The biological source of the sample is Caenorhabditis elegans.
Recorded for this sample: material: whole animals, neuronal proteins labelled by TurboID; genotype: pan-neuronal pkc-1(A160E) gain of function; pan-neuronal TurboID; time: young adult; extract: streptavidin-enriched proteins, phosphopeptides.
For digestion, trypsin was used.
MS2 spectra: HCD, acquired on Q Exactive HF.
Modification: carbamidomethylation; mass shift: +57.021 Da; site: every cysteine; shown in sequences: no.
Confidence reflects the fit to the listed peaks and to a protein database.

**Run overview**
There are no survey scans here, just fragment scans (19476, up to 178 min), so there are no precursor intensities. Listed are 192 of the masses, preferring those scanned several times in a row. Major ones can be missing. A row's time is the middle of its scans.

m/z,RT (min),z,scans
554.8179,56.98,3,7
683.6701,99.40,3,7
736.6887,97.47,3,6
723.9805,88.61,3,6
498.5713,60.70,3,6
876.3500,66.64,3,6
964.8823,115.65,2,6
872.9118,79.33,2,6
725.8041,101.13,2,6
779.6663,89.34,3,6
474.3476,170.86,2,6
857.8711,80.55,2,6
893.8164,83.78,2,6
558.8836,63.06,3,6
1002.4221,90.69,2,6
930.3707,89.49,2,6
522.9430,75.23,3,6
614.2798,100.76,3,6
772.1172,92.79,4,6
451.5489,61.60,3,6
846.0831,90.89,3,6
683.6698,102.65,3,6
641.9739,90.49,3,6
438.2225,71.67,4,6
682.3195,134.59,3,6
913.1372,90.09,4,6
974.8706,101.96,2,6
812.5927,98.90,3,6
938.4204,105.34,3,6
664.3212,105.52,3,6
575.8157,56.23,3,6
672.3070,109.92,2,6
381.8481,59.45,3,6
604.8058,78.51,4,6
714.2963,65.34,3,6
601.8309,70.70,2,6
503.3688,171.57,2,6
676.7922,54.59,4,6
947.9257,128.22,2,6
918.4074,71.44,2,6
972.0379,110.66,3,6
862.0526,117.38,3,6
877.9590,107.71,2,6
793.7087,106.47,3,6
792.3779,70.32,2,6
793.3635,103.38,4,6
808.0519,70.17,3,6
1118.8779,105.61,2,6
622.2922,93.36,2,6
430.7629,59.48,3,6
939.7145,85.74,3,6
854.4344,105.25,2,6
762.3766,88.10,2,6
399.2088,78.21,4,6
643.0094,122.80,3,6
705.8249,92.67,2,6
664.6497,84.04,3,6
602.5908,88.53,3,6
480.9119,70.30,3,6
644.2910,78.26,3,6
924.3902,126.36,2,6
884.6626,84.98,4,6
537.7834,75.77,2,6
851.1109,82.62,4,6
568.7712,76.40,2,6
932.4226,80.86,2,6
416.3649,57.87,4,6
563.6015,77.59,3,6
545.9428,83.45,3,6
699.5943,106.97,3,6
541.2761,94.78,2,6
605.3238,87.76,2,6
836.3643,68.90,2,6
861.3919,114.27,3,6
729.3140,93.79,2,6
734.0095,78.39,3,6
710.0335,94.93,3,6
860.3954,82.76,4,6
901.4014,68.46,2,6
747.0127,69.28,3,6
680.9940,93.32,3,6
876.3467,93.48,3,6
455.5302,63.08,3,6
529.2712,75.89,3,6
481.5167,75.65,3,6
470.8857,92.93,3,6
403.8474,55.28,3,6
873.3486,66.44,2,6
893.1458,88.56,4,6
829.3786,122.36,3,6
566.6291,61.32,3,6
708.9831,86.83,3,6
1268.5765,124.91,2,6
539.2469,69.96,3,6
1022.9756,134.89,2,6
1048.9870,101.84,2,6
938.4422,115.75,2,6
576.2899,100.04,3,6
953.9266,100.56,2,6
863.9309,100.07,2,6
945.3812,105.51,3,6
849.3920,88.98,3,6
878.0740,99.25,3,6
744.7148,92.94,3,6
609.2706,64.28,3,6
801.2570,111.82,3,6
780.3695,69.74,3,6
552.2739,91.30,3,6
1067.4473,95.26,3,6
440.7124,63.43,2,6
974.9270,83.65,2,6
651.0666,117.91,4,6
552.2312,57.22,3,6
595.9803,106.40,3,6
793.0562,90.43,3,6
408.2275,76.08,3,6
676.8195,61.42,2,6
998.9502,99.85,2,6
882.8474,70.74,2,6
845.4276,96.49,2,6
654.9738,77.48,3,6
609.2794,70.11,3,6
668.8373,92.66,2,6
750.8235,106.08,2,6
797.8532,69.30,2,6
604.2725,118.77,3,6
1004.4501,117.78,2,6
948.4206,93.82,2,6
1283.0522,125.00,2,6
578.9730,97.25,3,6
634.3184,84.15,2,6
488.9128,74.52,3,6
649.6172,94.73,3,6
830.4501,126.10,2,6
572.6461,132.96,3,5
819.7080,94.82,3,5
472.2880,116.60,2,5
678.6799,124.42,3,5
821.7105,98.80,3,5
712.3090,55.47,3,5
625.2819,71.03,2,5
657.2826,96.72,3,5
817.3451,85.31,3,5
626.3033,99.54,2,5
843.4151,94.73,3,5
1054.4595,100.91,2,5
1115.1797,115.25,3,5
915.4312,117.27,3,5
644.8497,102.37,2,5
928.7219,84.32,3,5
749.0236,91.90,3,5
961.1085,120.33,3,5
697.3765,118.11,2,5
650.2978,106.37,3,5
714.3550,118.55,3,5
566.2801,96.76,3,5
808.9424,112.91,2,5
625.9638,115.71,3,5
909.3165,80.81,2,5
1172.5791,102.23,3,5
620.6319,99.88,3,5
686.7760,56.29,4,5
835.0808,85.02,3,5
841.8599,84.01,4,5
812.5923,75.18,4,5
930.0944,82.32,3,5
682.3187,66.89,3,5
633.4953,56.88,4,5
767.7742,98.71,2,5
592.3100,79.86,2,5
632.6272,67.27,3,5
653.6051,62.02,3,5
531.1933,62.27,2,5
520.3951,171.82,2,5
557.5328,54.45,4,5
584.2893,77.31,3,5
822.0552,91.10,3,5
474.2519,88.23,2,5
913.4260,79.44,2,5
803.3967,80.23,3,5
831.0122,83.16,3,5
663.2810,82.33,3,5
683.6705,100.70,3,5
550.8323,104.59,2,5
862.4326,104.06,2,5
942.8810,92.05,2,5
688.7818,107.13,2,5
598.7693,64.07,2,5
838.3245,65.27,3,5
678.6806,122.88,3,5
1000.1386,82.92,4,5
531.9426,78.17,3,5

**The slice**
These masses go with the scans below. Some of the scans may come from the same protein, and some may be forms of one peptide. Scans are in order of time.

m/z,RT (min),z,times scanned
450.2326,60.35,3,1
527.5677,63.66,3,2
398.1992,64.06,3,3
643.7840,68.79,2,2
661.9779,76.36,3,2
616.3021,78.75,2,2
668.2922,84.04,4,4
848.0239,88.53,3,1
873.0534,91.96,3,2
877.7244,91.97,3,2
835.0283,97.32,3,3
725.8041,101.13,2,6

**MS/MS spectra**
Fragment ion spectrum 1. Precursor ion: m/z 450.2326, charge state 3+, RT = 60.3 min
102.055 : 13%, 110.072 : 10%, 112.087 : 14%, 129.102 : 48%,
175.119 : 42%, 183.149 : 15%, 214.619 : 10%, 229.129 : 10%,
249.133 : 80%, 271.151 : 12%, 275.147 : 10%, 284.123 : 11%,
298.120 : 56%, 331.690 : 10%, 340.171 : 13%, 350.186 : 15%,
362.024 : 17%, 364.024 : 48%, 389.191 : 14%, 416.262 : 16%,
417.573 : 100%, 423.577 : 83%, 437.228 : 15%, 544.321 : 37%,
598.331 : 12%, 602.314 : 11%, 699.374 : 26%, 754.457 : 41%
Match: RDRS[Phospho]PIQAVAR
Estimated confidence: 99%
Ions assigned: y1+ = 175.119; y4+ = 416.262; y5+ = 544.321; y7+ = 754.457; b3++ = 214.619; b4++ = 298.120; y2-NH3+ = 229.129; b4-H3PO4++ = 249.133; parent-H3PO4+++ = 417.573; imm R-NH3 = 112.087

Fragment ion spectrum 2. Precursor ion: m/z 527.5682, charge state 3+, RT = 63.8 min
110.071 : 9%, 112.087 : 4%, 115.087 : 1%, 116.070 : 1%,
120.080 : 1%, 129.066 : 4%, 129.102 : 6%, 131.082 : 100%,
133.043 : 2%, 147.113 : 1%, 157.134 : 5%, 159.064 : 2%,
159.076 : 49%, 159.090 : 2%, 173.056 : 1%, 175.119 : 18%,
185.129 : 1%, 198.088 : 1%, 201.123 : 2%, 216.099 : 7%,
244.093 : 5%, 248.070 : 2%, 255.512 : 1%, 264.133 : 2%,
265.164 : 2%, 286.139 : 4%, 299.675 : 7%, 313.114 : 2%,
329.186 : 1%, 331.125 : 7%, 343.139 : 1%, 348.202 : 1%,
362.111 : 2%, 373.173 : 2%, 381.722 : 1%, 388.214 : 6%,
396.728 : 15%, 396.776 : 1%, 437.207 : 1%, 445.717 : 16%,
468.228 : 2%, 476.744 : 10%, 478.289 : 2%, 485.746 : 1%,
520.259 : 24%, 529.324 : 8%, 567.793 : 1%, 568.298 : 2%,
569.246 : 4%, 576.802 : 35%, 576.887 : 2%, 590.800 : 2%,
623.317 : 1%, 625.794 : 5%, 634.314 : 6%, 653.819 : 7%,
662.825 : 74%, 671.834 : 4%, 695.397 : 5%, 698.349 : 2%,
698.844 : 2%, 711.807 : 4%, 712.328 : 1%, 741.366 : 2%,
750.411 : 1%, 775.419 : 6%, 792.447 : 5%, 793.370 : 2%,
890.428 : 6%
Match: SAGDLSCPPS[Phospho]PTRR
Estimated confidence: 99%
Ions assigned: y1+ = 175.119; y4+ = 529.324; y4++ = 265.164; y6+ = 793.370; y7+ = 890.428; y7++ = 445.717; y9++ = 569.246; y10++ = 625.794; y12++ = 711.807; b2+ = 159.076; b3+ = 216.099; b4+ = 331.125; y5-H3PO4++ = 299.675; y6-H3PO4+ = 695.397; y6-H3PO4++ = 348.202; y7-H3PO4+ = 792.447; y7-H3PO4++ = 396.728; y7-NH3++ = 437.207; y8-H3PO4++ = 476.744; y9-H3PO4++ = 520.259; y10-H3PO4++ = 576.802; y11-H3PO4++ = 634.314; y12-H3PO4++ = 662.825; y13-H3PO4++ = 698.349; b3-H2O+ = 198.088; b4-H2O+ = 313.114; a2+ = 131.082; internal-AG = 129.066; internal-GD = 173.056; internal-LS = 201.123; internal-AGD = 244.093; internal-SC = 248.070; internal-GDL = 286.139; internal-PPS[Phospho] = 362.111; internal-GDLS = 373.173; imm R-NH3 = 112.087; imm C(cam) = 133.043; y13-H3PO4++ iso1 = 698.844

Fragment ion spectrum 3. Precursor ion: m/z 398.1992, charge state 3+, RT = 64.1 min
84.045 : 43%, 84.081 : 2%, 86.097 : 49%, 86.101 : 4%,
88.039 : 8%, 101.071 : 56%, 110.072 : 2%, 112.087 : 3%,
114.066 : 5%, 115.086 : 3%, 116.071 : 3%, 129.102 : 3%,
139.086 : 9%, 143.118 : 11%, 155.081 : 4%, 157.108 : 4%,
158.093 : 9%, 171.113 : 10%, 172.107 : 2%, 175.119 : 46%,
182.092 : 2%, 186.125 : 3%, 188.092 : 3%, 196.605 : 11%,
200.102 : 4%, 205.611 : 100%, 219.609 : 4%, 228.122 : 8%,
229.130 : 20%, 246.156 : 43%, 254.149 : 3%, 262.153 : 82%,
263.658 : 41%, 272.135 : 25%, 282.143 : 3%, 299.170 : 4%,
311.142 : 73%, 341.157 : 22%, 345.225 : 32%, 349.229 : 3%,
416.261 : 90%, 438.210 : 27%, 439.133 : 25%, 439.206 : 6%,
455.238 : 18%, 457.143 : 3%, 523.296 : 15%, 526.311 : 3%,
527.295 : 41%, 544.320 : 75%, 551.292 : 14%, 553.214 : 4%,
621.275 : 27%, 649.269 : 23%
Compared with scan 1, this peptide measures about 156.10 Da lighter. Recurring here: that scan's y1+, y4+ and y5+.
Match: DRS[Phospho]PIQAVAR
Estimated confidence: 99%
Ions assigned: y1+ = 175.119; y2+ = 246.156; y3+ = 345.225; y4+ = 416.261; y5+ = 544.320; b2+ = 272.135; b3+ = 439.133; b5+ = 649.269; y1-H2O+ = 157.108; y1-NH3+ = 158.093; y2-NH3+ = 229.130; y5-NH3+ = 527.295; b3-H3PO4+ = 341.157; b4-H3PO4+ = 438.210; b4-H3PO4++ = 219.609; b5-H3PO4+ = 551.292; a1+ = 88.039; a5+ = 621.275; internal-AV-CO = 143.118; internal-AV = 171.113; internal-QA-CO = 172.107; internal-QA = 200.102; internal-QAV = 299.170; imm Q-NH3 = 84.045; imm L/I = 86.097; imm Q = 101.071; imm R-NH3 = 112.087

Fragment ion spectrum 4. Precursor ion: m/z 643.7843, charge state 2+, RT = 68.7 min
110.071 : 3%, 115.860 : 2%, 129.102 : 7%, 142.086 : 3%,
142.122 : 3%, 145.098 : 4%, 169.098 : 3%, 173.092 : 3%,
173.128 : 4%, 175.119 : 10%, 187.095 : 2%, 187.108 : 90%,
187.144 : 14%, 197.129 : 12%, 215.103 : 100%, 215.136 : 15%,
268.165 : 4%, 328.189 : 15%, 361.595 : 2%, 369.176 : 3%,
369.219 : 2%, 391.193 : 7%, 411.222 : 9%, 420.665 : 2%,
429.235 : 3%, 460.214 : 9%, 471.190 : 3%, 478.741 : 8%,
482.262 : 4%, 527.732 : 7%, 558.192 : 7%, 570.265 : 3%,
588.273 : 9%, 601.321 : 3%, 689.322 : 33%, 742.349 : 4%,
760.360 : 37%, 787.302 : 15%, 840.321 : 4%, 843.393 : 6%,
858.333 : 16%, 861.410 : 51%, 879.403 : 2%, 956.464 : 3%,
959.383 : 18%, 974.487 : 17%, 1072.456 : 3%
Match: DVLTATQS[Phospho]SER
Estimated confidence: 95%
Ions assigned: y1+ = 175.119; y3+ = 391.193; y4+ = 558.192; y6+ = 787.302; y7+ = 858.333; y8+ = 959.383; y9+ = 1072.456; b2+ = 215.103; b3+ = 328.189; b4+ = 429.235; b6+ = 601.321; y4-H3PO4+ = 460.214; y5-H3PO4+ = 588.273; y6-H3PO4+ = 689.322; y7-H3PO4+ = 760.360; y7-H2O+ = 840.321; y7-H2O++ = 420.665; y8-H3PO4+ = 861.410; y8-H2O++ = 471.190; y9-H3PO4+ = 974.487; y9-H2O++ = 527.732; b4-H2O+ = 411.222; b5-H2O+ = 482.262; a2+ = 187.108; internal-TA-CO = 145.098; internal-TA = 173.092

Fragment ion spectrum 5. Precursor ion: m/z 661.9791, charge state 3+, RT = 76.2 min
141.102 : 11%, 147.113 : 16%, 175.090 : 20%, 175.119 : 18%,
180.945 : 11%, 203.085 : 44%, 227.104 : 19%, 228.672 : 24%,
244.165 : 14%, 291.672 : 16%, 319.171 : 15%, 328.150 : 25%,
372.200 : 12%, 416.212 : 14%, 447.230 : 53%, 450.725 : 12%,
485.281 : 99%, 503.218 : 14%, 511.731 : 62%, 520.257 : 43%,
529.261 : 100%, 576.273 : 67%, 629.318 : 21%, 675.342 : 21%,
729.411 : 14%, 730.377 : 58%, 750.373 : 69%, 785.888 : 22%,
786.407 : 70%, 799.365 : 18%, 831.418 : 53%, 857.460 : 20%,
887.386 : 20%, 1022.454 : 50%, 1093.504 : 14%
Match: RSQLPFGAES[Phospho]PSDQEKK
Estimated confidence: 99%
Ions assigned: y1+ = 147.113; y7+ = 831.418; y7++ = 416.212; b3+ = 372.200; b4+ = 485.281; b5++ = 291.672; b6+ = 729.411; b8+ = 857.460; y8-H3PO4++ = 450.725; parent-H3PO4+++ = 629.318

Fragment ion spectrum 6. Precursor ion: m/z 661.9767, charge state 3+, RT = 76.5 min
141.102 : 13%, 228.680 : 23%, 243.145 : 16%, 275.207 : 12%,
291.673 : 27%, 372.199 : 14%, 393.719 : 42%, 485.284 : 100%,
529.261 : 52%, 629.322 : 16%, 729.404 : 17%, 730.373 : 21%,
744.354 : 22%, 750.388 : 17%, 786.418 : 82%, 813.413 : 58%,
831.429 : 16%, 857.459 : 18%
The same precursor as scan 5 and at about the same time. Shared peaks include that scan's b3+, b4+, b5++, b6+, b8+ and y7+.
Match: RSQLPFGAES[Phospho]PSDQEKK
Estimated confidence: 70%
Other candidates: RSQLPFGAESPS[Phospho]DQEKK [25%]
These differ only in where the modification sits.
Ions assigned for the first candidate: y2+ = 275.207; y7+ = 831.429; b3+ = 372.199; b4+ = 485.284; b4++ = 243.145; b5++ = 291.673; b6+ = 729.404; b7+ = 786.418; b7++ = 393.719; b8+ = 857.459; y7-H2O+ = 813.413; parent-H3PO4+++ = 629.322

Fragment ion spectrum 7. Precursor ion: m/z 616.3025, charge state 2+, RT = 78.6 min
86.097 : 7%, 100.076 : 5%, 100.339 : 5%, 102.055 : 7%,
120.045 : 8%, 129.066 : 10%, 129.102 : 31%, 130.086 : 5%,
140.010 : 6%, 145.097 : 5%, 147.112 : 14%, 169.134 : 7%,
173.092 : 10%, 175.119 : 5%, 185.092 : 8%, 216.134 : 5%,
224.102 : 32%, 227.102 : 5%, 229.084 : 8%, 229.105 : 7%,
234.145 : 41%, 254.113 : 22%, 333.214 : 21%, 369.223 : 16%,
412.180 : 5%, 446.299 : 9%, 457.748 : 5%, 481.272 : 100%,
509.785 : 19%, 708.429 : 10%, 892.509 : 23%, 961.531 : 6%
Match: ATS[Phospho]PSYVIVSK
Estimated confidence: 99%
Ions assigned: y1+ = 147.112; y2+ = 234.145; y3+ = 333.214; y4+ = 446.299; y6+ = 708.429; y8+ = 892.509; b2+ = 173.092; y1-H2O+ = 129.102; y1-NH3+ = 130.086; y2-H2O+ = 216.134; y9-H3PO4+ = 961.531; y9-H3PO4++ = 481.272; a2+ = 145.097; internal-PS = 185.092; imm L/I = 86.097

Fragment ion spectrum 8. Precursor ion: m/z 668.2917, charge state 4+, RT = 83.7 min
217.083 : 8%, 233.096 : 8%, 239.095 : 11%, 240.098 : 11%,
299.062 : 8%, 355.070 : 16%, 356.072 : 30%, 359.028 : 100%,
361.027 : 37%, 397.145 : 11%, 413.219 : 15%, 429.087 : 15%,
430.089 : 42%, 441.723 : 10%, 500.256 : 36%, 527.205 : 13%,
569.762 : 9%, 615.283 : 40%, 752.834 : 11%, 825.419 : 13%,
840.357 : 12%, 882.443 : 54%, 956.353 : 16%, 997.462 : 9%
Match: KS[Phospho]SAHSDYPISEQYDGPLDSTHR
Estimated confidence: 30%
Other candidates: KSSAHS[Phospho]DYPISEQYDGPLDSTHR [25%]; KSS[Phospho]AHSDYPISEQYDGPLDSTHR [25%]; KSSAHSDY[Phospho]PISEQYDGPLDSTHR [10%]
These differ only in where the modification sits.
Ions assigned for the first candidate: y3+ = 413.219; y4+ = 500.256; y5+ = 615.283; y7+ = 825.419; y8+ = 882.443; y8++ = 441.723; y9+ = 997.462; y13++ = 752.834; b7++ = 397.145; b8+ = 956.353; b9++ = 527.205; internal-SE = 217.083

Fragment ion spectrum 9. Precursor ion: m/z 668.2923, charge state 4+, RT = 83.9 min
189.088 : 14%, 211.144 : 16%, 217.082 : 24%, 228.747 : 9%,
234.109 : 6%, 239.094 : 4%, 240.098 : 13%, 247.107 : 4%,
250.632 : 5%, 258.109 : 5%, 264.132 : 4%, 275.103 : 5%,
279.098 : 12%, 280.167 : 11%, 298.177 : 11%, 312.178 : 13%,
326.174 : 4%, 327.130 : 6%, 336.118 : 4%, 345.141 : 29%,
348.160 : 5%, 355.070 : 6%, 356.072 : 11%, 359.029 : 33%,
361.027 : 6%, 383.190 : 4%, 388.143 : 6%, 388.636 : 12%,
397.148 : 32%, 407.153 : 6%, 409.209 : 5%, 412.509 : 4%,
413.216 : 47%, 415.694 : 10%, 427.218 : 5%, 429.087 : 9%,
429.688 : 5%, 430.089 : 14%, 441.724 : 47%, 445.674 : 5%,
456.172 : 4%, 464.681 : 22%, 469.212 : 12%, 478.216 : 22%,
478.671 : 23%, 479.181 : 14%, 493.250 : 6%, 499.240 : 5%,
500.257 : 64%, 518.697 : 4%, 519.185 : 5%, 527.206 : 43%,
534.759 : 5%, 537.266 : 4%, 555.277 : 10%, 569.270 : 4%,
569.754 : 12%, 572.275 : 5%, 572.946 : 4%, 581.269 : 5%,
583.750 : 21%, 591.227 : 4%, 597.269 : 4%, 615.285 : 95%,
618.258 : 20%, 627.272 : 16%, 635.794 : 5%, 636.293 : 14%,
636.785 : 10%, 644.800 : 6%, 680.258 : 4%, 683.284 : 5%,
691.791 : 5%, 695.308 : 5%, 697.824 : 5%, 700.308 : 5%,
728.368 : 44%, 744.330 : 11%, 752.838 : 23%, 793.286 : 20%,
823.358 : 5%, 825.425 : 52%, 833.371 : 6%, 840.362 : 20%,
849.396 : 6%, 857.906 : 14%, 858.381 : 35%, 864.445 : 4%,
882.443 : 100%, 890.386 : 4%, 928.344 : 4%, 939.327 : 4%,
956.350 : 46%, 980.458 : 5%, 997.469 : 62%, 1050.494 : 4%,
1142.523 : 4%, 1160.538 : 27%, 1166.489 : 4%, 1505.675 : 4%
Match: KS[Phospho]SAHSDYPISEQYDGPLDSTHR
Estimated confidence: 55%
Other candidates: KSS[Phospho]AHSDYPISEQYDGPLDSTHR [40%]
These differ only in where the modification sits.
Ions assigned for the first candidate: y2+ = 312.178; y4+ = 500.257; y4++ = 250.632; y5+ = 615.285; y6+ = 728.368; y7+ = 825.425; y7++ = 413.216; y8+ = 882.443; y8++ = 441.724; y9+ = 997.469; y9++ = 499.240; y10+ = 1160.538; y11++ = 644.800; y13++ = 752.838; y15++ = 857.906; y15+++ = 572.275; b5+ = 591.227; b7+ = 793.286; b7++ = 397.148; b8+ = 956.350; b9++ = 527.206; b10+ = 1166.489; b10++ = 583.750; b12++ = 691.791; y5-H2O+ = 597.269; y10-H2O+ = 1142.523; y11-H2O++ = 635.794; y11-NH3++ = 636.293; y13-NH3++ = 744.330; y15-NH3++ = 849.396; b5-H3PO4+ = 493.250; b7-H3PO4+ = 695.308; b7-H3PO4++ = 348.160; b7-H2O++ = 388.143; b7-NH3++ = 388.636; b8-H3PO4+ = 858.381; b8-NH3+ = 939.327; b8-H3PO4++ = 429.688; b9-H3PO4++ = 478.216; b9-NH3++ = 518.697; b10-H3PO4++ = 534.759; b11-H2O++ = 618.258; internal-ST = 189.088; internal-PI = 211.144; internal-SE = 217.082; internal-EQ-H2O = 240.098; internal-EQ = 258.109; internal-DY = 279.098; internal-PIS-H2O = 280.167; internal-PIS = 298.177; internal-PLD = 326.174; internal-SEQ-H2O = 327.130; internal-YDG = 336.118; internal-SEQ = 345.141; internal-DGPL = 383.190; internal-QYD = 407.153; internal-PISE = 427.218; internal-PISEQ = 555.277

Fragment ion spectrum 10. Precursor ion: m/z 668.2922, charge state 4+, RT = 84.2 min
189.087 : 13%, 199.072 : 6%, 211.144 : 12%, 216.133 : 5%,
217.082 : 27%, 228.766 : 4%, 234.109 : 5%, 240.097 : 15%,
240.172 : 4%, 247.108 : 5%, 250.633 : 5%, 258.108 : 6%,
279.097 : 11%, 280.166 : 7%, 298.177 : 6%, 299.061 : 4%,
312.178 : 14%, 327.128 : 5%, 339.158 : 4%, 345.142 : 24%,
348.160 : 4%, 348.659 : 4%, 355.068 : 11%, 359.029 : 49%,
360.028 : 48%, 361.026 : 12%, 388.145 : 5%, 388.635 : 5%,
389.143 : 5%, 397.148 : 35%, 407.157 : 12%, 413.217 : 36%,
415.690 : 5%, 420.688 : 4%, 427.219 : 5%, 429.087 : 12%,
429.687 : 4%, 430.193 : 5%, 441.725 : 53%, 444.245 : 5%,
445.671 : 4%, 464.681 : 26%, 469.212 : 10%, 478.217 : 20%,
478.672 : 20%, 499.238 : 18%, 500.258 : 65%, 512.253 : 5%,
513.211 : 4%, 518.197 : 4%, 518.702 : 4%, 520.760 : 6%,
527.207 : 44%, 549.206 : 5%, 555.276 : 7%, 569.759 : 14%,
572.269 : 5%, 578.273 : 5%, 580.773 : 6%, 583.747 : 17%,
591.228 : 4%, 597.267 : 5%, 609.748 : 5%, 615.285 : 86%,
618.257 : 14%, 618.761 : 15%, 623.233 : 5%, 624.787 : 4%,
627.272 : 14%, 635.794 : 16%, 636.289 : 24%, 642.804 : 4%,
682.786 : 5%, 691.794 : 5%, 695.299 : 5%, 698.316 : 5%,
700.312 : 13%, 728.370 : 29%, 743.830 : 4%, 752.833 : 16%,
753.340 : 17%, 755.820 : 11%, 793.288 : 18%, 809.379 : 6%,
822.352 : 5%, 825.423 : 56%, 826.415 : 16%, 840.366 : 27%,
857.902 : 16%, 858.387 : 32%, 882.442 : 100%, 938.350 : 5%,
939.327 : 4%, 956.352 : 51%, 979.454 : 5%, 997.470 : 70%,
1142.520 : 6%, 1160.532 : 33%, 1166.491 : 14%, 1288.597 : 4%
Match: KSS[Phospho]AHSDYPISEQYDGPLDSTHR
Estimated confidence: 70%
Other candidates: KS[Phospho]SAHSDYPISEQYDGPLDSTHR [25%]
These differ only in where the modification sits.
Ions assigned for the first candidate: y2+ = 312.178; y4+ = 500.258; y4++ = 250.633; y5+ = 615.285; y6+ = 728.370; y7+ = 825.423; y7++ = 413.217; y8+ = 882.442; y8++ = 441.725; y9+ = 997.470; y9++ = 499.238; y10+ = 1160.532; y10++ = 580.773; y11+ = 1288.597; y13++ = 752.833; y14++ = 809.379; y15++ = 857.902; y15+++ = 572.269; b2+ = 216.133; b5+ = 591.228; b7+ = 793.288; b7++ = 397.148; b8+ = 956.352; b9++ = 527.207; b10+ = 1166.491; b10++ = 583.747; b13++ = 755.820; y9-H2O+ = 979.454; y10-H2O+ = 1142.520; y11-H2O++ = 635.794; y11-NH3++ = 636.289; y12-H2O++ = 700.312; y13-H2O++ = 743.830; b7-H3PO4++ = 348.160; b7-H2O++ = 388.145; b7-NH3++ = 388.635; b8-H2O+ = 938.350; b8-NH3+ = 939.327; b8-H3PO4++ = 429.687; b9-H3PO4++ = 478.217; b9-H2O++ = 518.197; b11-H3PO4++ = 578.273; b11-H2O++ = 618.257; b12-H3PO4++ = 642.804; b12-H2O++ = 682.786; internal-ST = 189.087; internal-SE-H2O = 199.072; internal-PI = 211.144; internal-SE = 217.082; internal-EQ-H2O = 240.097; internal-EQ = 258.108; internal-DY = 279.097; internal-PIS-H2O = 280.166; internal-PIS = 298.177; internal-SEQ-H2O = 327.128; internal-SEQ = 345.142; internal-QYD = 407.157; internal-PISE = 427.219; internal-PISEQ = 555.276; b9-H2O++ iso1 = 518.702; b11-H2O++ iso1 = 618.761; y13++ iso1 = 753.340

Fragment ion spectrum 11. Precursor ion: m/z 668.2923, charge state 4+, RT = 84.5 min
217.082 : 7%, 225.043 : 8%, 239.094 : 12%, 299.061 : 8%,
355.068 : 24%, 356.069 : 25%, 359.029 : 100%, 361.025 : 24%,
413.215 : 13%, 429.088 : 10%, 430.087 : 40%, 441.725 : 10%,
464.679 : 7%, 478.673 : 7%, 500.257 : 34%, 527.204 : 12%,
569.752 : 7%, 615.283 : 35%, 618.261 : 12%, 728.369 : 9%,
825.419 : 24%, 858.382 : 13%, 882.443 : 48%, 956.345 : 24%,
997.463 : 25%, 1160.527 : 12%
Match: KSSAHS[Phospho]DYPISEQYDGPLDSTHR
Estimated confidence: 30%
Other candidates: KS[Phospho]SAHSDYPISEQYDGPLDSTHR [30%]; KSS[Phospho]AHSDYPISEQYDGPLDSTHR [25%]; KSSAHSDY[Phospho]PISEQYDGPLDSTHR [5%]
These differ only in where the modification sits.
Ions assigned for the first candidate: y4+ = 500.257; y5+ = 615.283; y6+ = 728.369; y7+ = 825.419; y7++ = 413.215; y8+ = 882.443; y8++ = 441.725; y9+ = 997.463; y10+ = 1160.527; b8+ = 956.345; b8++ = 478.673; b9++ = 527.204; b8-H3PO4+ = 858.382; b11-H2O++ = 618.261; internal-SE = 217.082

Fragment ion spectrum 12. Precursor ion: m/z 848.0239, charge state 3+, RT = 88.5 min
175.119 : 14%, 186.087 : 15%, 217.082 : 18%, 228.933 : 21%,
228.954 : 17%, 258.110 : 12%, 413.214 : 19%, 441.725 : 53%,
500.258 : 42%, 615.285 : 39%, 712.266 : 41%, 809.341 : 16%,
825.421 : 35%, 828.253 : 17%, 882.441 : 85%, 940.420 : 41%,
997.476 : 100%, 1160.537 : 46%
Match: SSAHS[Phospho]DYPISEQYDGPLDSTHR
Estimated confidence: 45%
Other candidates: SS[Phospho]AHSDYPISEQYDGPLDSTHR [25%]; S[Phospho]SAHSDYPISEQYDGPLDSTHR [15%]; SSAHSDY[Phospho]PISEQYDGPLDSTHR [5%]
These differ only in where the modification sits.
Ions assigned for the first candidate: y1+ = 175.119; y4+ = 500.258; y5+ = 615.285; y7+ = 825.421; y7++ = 413.214; y8+ = 882.441; y8++ = 441.725; y9+ = 997.476; y10+ = 1160.537; b7+ = 828.253; b9-H3PO4+ = 940.420; internal-SE = 217.082; internal-EQ = 258.110

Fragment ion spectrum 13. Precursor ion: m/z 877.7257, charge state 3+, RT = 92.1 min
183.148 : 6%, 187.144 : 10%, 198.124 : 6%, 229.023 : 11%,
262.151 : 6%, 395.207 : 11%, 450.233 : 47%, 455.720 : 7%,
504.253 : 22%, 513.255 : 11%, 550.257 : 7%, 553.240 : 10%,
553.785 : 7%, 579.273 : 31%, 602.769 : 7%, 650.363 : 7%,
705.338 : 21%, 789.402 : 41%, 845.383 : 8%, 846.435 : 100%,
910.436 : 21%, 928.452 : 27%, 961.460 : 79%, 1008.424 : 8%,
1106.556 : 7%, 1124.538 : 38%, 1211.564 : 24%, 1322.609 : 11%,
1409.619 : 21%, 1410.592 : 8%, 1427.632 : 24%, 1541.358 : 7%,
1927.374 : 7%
Match: KS[Phospho]PSHLDYPVSESYDGPLESTSR
Estimated confidence: 90%
Other candidates: KSPS[Phospho]HLDYPVSESYDGPLESTSR [10%]
These differ only in where the modification sits.
Ions assigned for the first candidate: y2+ = 262.151; y4+ = 450.233; y5+ = 579.273; y7+ = 789.402; y7++ = 395.207; y8+ = 846.435; y9+ = 961.460; y10+ = 1124.538; y11+ = 1211.564; y13+ = 1427.632; b8+ = 1008.424; b9++ = 553.240; b10++ = 602.769; y12-H2O+ = 1322.609; y13-H2O+ = 1409.619; y13-NH3+ = 1410.592; b2-H3PO4+ = 198.124; b8-H3PO4+ = 910.436; b8-H3PO4++ = 455.720; b9-H3PO4++ = 504.253; b10-H3PO4+ = 1106.556; b10-H3PO4++ = 553.785; b13-H3PO4++ = 705.338

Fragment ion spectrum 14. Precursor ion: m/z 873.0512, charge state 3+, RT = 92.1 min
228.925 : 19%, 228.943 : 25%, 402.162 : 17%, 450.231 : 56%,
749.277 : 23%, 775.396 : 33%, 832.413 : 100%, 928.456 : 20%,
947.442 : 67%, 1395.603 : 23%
Match: KSPSHLDYPVSES[Phospho]YDGPLDSTSR
Estimated confidence: 45%
Other candidates: KSPSHLDYPVS[Phospho]ESYDGPLDSTSR [40%]
These differ only in where the modification sits.
Ions assigned for the first candidate: y4+ = 450.231; y7+ = 775.396; y8+ = 832.413; y9+ = 947.442; b8+ = 928.456; y13-H3PO4+ = 1395.603

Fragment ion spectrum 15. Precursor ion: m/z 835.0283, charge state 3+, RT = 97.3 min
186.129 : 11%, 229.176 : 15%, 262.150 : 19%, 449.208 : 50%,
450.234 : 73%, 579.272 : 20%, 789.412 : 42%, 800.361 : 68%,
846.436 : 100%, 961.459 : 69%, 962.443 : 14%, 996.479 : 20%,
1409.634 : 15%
Compared with scan 13, this peptide measures about 128.09 Da lighter. Recurring here: scan 13's y2+, y4+, y5+, y7+, y8+ and y9+.
Match: SPSHLDYPVSES[Phospho]YDGPLESTSR
Estimated confidence: 60%
Other candidates: SPSHLDYPVS[Phospho]ESYDGPLESTSR [30%]
These differ only in where the modification sits.
Ions assigned for the first candidate: y2+ = 262.150; y4+ = 450.234; y5+ = 579.272; y7+ = 789.412; y8+ = 846.436; y9+ = 961.459; b7+ = 800.361; b8++ = 449.208; b9+ = 996.479; y13-H3PO4+ = 1409.634

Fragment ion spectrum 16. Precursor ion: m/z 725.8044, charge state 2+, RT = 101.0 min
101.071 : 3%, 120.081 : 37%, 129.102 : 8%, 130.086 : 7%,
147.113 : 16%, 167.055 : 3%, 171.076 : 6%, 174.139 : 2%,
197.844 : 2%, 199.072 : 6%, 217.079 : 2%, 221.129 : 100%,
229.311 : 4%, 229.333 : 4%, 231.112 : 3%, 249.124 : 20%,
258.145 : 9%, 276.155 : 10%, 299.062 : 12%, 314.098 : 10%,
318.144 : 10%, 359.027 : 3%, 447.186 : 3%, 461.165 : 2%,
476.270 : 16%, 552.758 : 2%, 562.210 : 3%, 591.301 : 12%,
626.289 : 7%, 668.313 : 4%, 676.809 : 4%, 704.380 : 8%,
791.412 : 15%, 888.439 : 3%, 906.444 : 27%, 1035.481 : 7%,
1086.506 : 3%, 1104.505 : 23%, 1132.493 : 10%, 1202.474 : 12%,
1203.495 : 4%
Match: TFS[Phospho]EDSLDSLEK
Estimated confidence: 99%
Ions assigned: y1+ = 147.113; y2+ = 276.155; y4+ = 476.270; y5+ = 591.301; y6+ = 704.380; y7+ = 791.412; y8+ = 906.444; y9+ = 1035.481; y10+ = 1202.474; b2+ = 249.124; y1-H2O+ = 129.102; y1-NH3+ = 130.086; y2-H2O+ = 258.145; y8-H2O+ = 888.439; y10-H3PO4+ = 1104.505; y10-H3PO4++ = 552.758; y11-H3PO4++ = 626.289; b2-H2O+ = 231.112; b3-H3PO4+ = 318.144; b4-H3PO4+ = 447.186; b5-H3PO4+ = 562.210; a2+ = 221.129; parent-H3PO4++ = 676.809; imm F = 120.081

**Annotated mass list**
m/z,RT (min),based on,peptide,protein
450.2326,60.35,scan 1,RDRS[Phospho]PIQAVAR,63 kDa sperm flagellar membrane protein (G5EBP5)
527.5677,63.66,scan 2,SAGDLSCPPS[Phospho]PTRR,glb-24
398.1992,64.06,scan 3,DRS[Phospho]PIQAVAR,63 kDa sperm flagellar membrane protein (G5EBP5)
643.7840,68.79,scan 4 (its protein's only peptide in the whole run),DVLTATQS[Phospho]SER,npp-4 (rests on one peptide)
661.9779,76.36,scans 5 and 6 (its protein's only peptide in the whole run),RSQLPFGAES[Phospho]PSDQEKK,DUF4476 domain-containing protein (Q8ITY8) (rests on one peptide)
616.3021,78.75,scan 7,ATS[Phospho]PSYVIVSK,63 kDa sperm flagellar membrane protein (G5EBP5)
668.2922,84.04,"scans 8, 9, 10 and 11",KSS[Phospho]AHSDYPISEQYDGPLDSTHR (site uncertain),63 kDa sperm flagellar membrane protein (G5EBP5)
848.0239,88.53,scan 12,SSAHS[Phospho]DYPISEQYDGPLDSTHR (site uncertain),63 kDa sperm flagellar membrane protein (G5EBP5)
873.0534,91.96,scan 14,KSPSHLDYPVSES[Phospho]YDGPLDSTSR (site uncertain),63 kDa sperm flagellar membrane protein (G5EBP5)
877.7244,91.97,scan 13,KS[Phospho]PSHLDYPVSESYDGPLESTSR (site uncertain),63 kDa sperm flagellar membrane protein (G5EBP5)
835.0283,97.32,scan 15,SPSHLDYPVSES[Phospho]YDGPLESTSR (site uncertain),63 kDa sperm flagellar membrane protein (G5EBP5)
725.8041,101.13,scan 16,TFS[Phospho]EDSLDSLEK,glb-24

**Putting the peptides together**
- Scans 1, 3, 7, 8, 9, 10, 11, 12, 13, 14 and 15: 8 peptides of 63 kDa sperm flagellar membrane protein (CELE_ZC247.1, G5EBP5). These scans cover residues 166-176, 389-411, 466-488, 2148-2170 and 4186-4196 of its 4389 residues.
- Scans 2 and 16: 2 peptides of GLOBIN domain-containing protein (glb-24, Q8MPY8). These scans cover residues 50-61 and 122-135 of its 322 residues.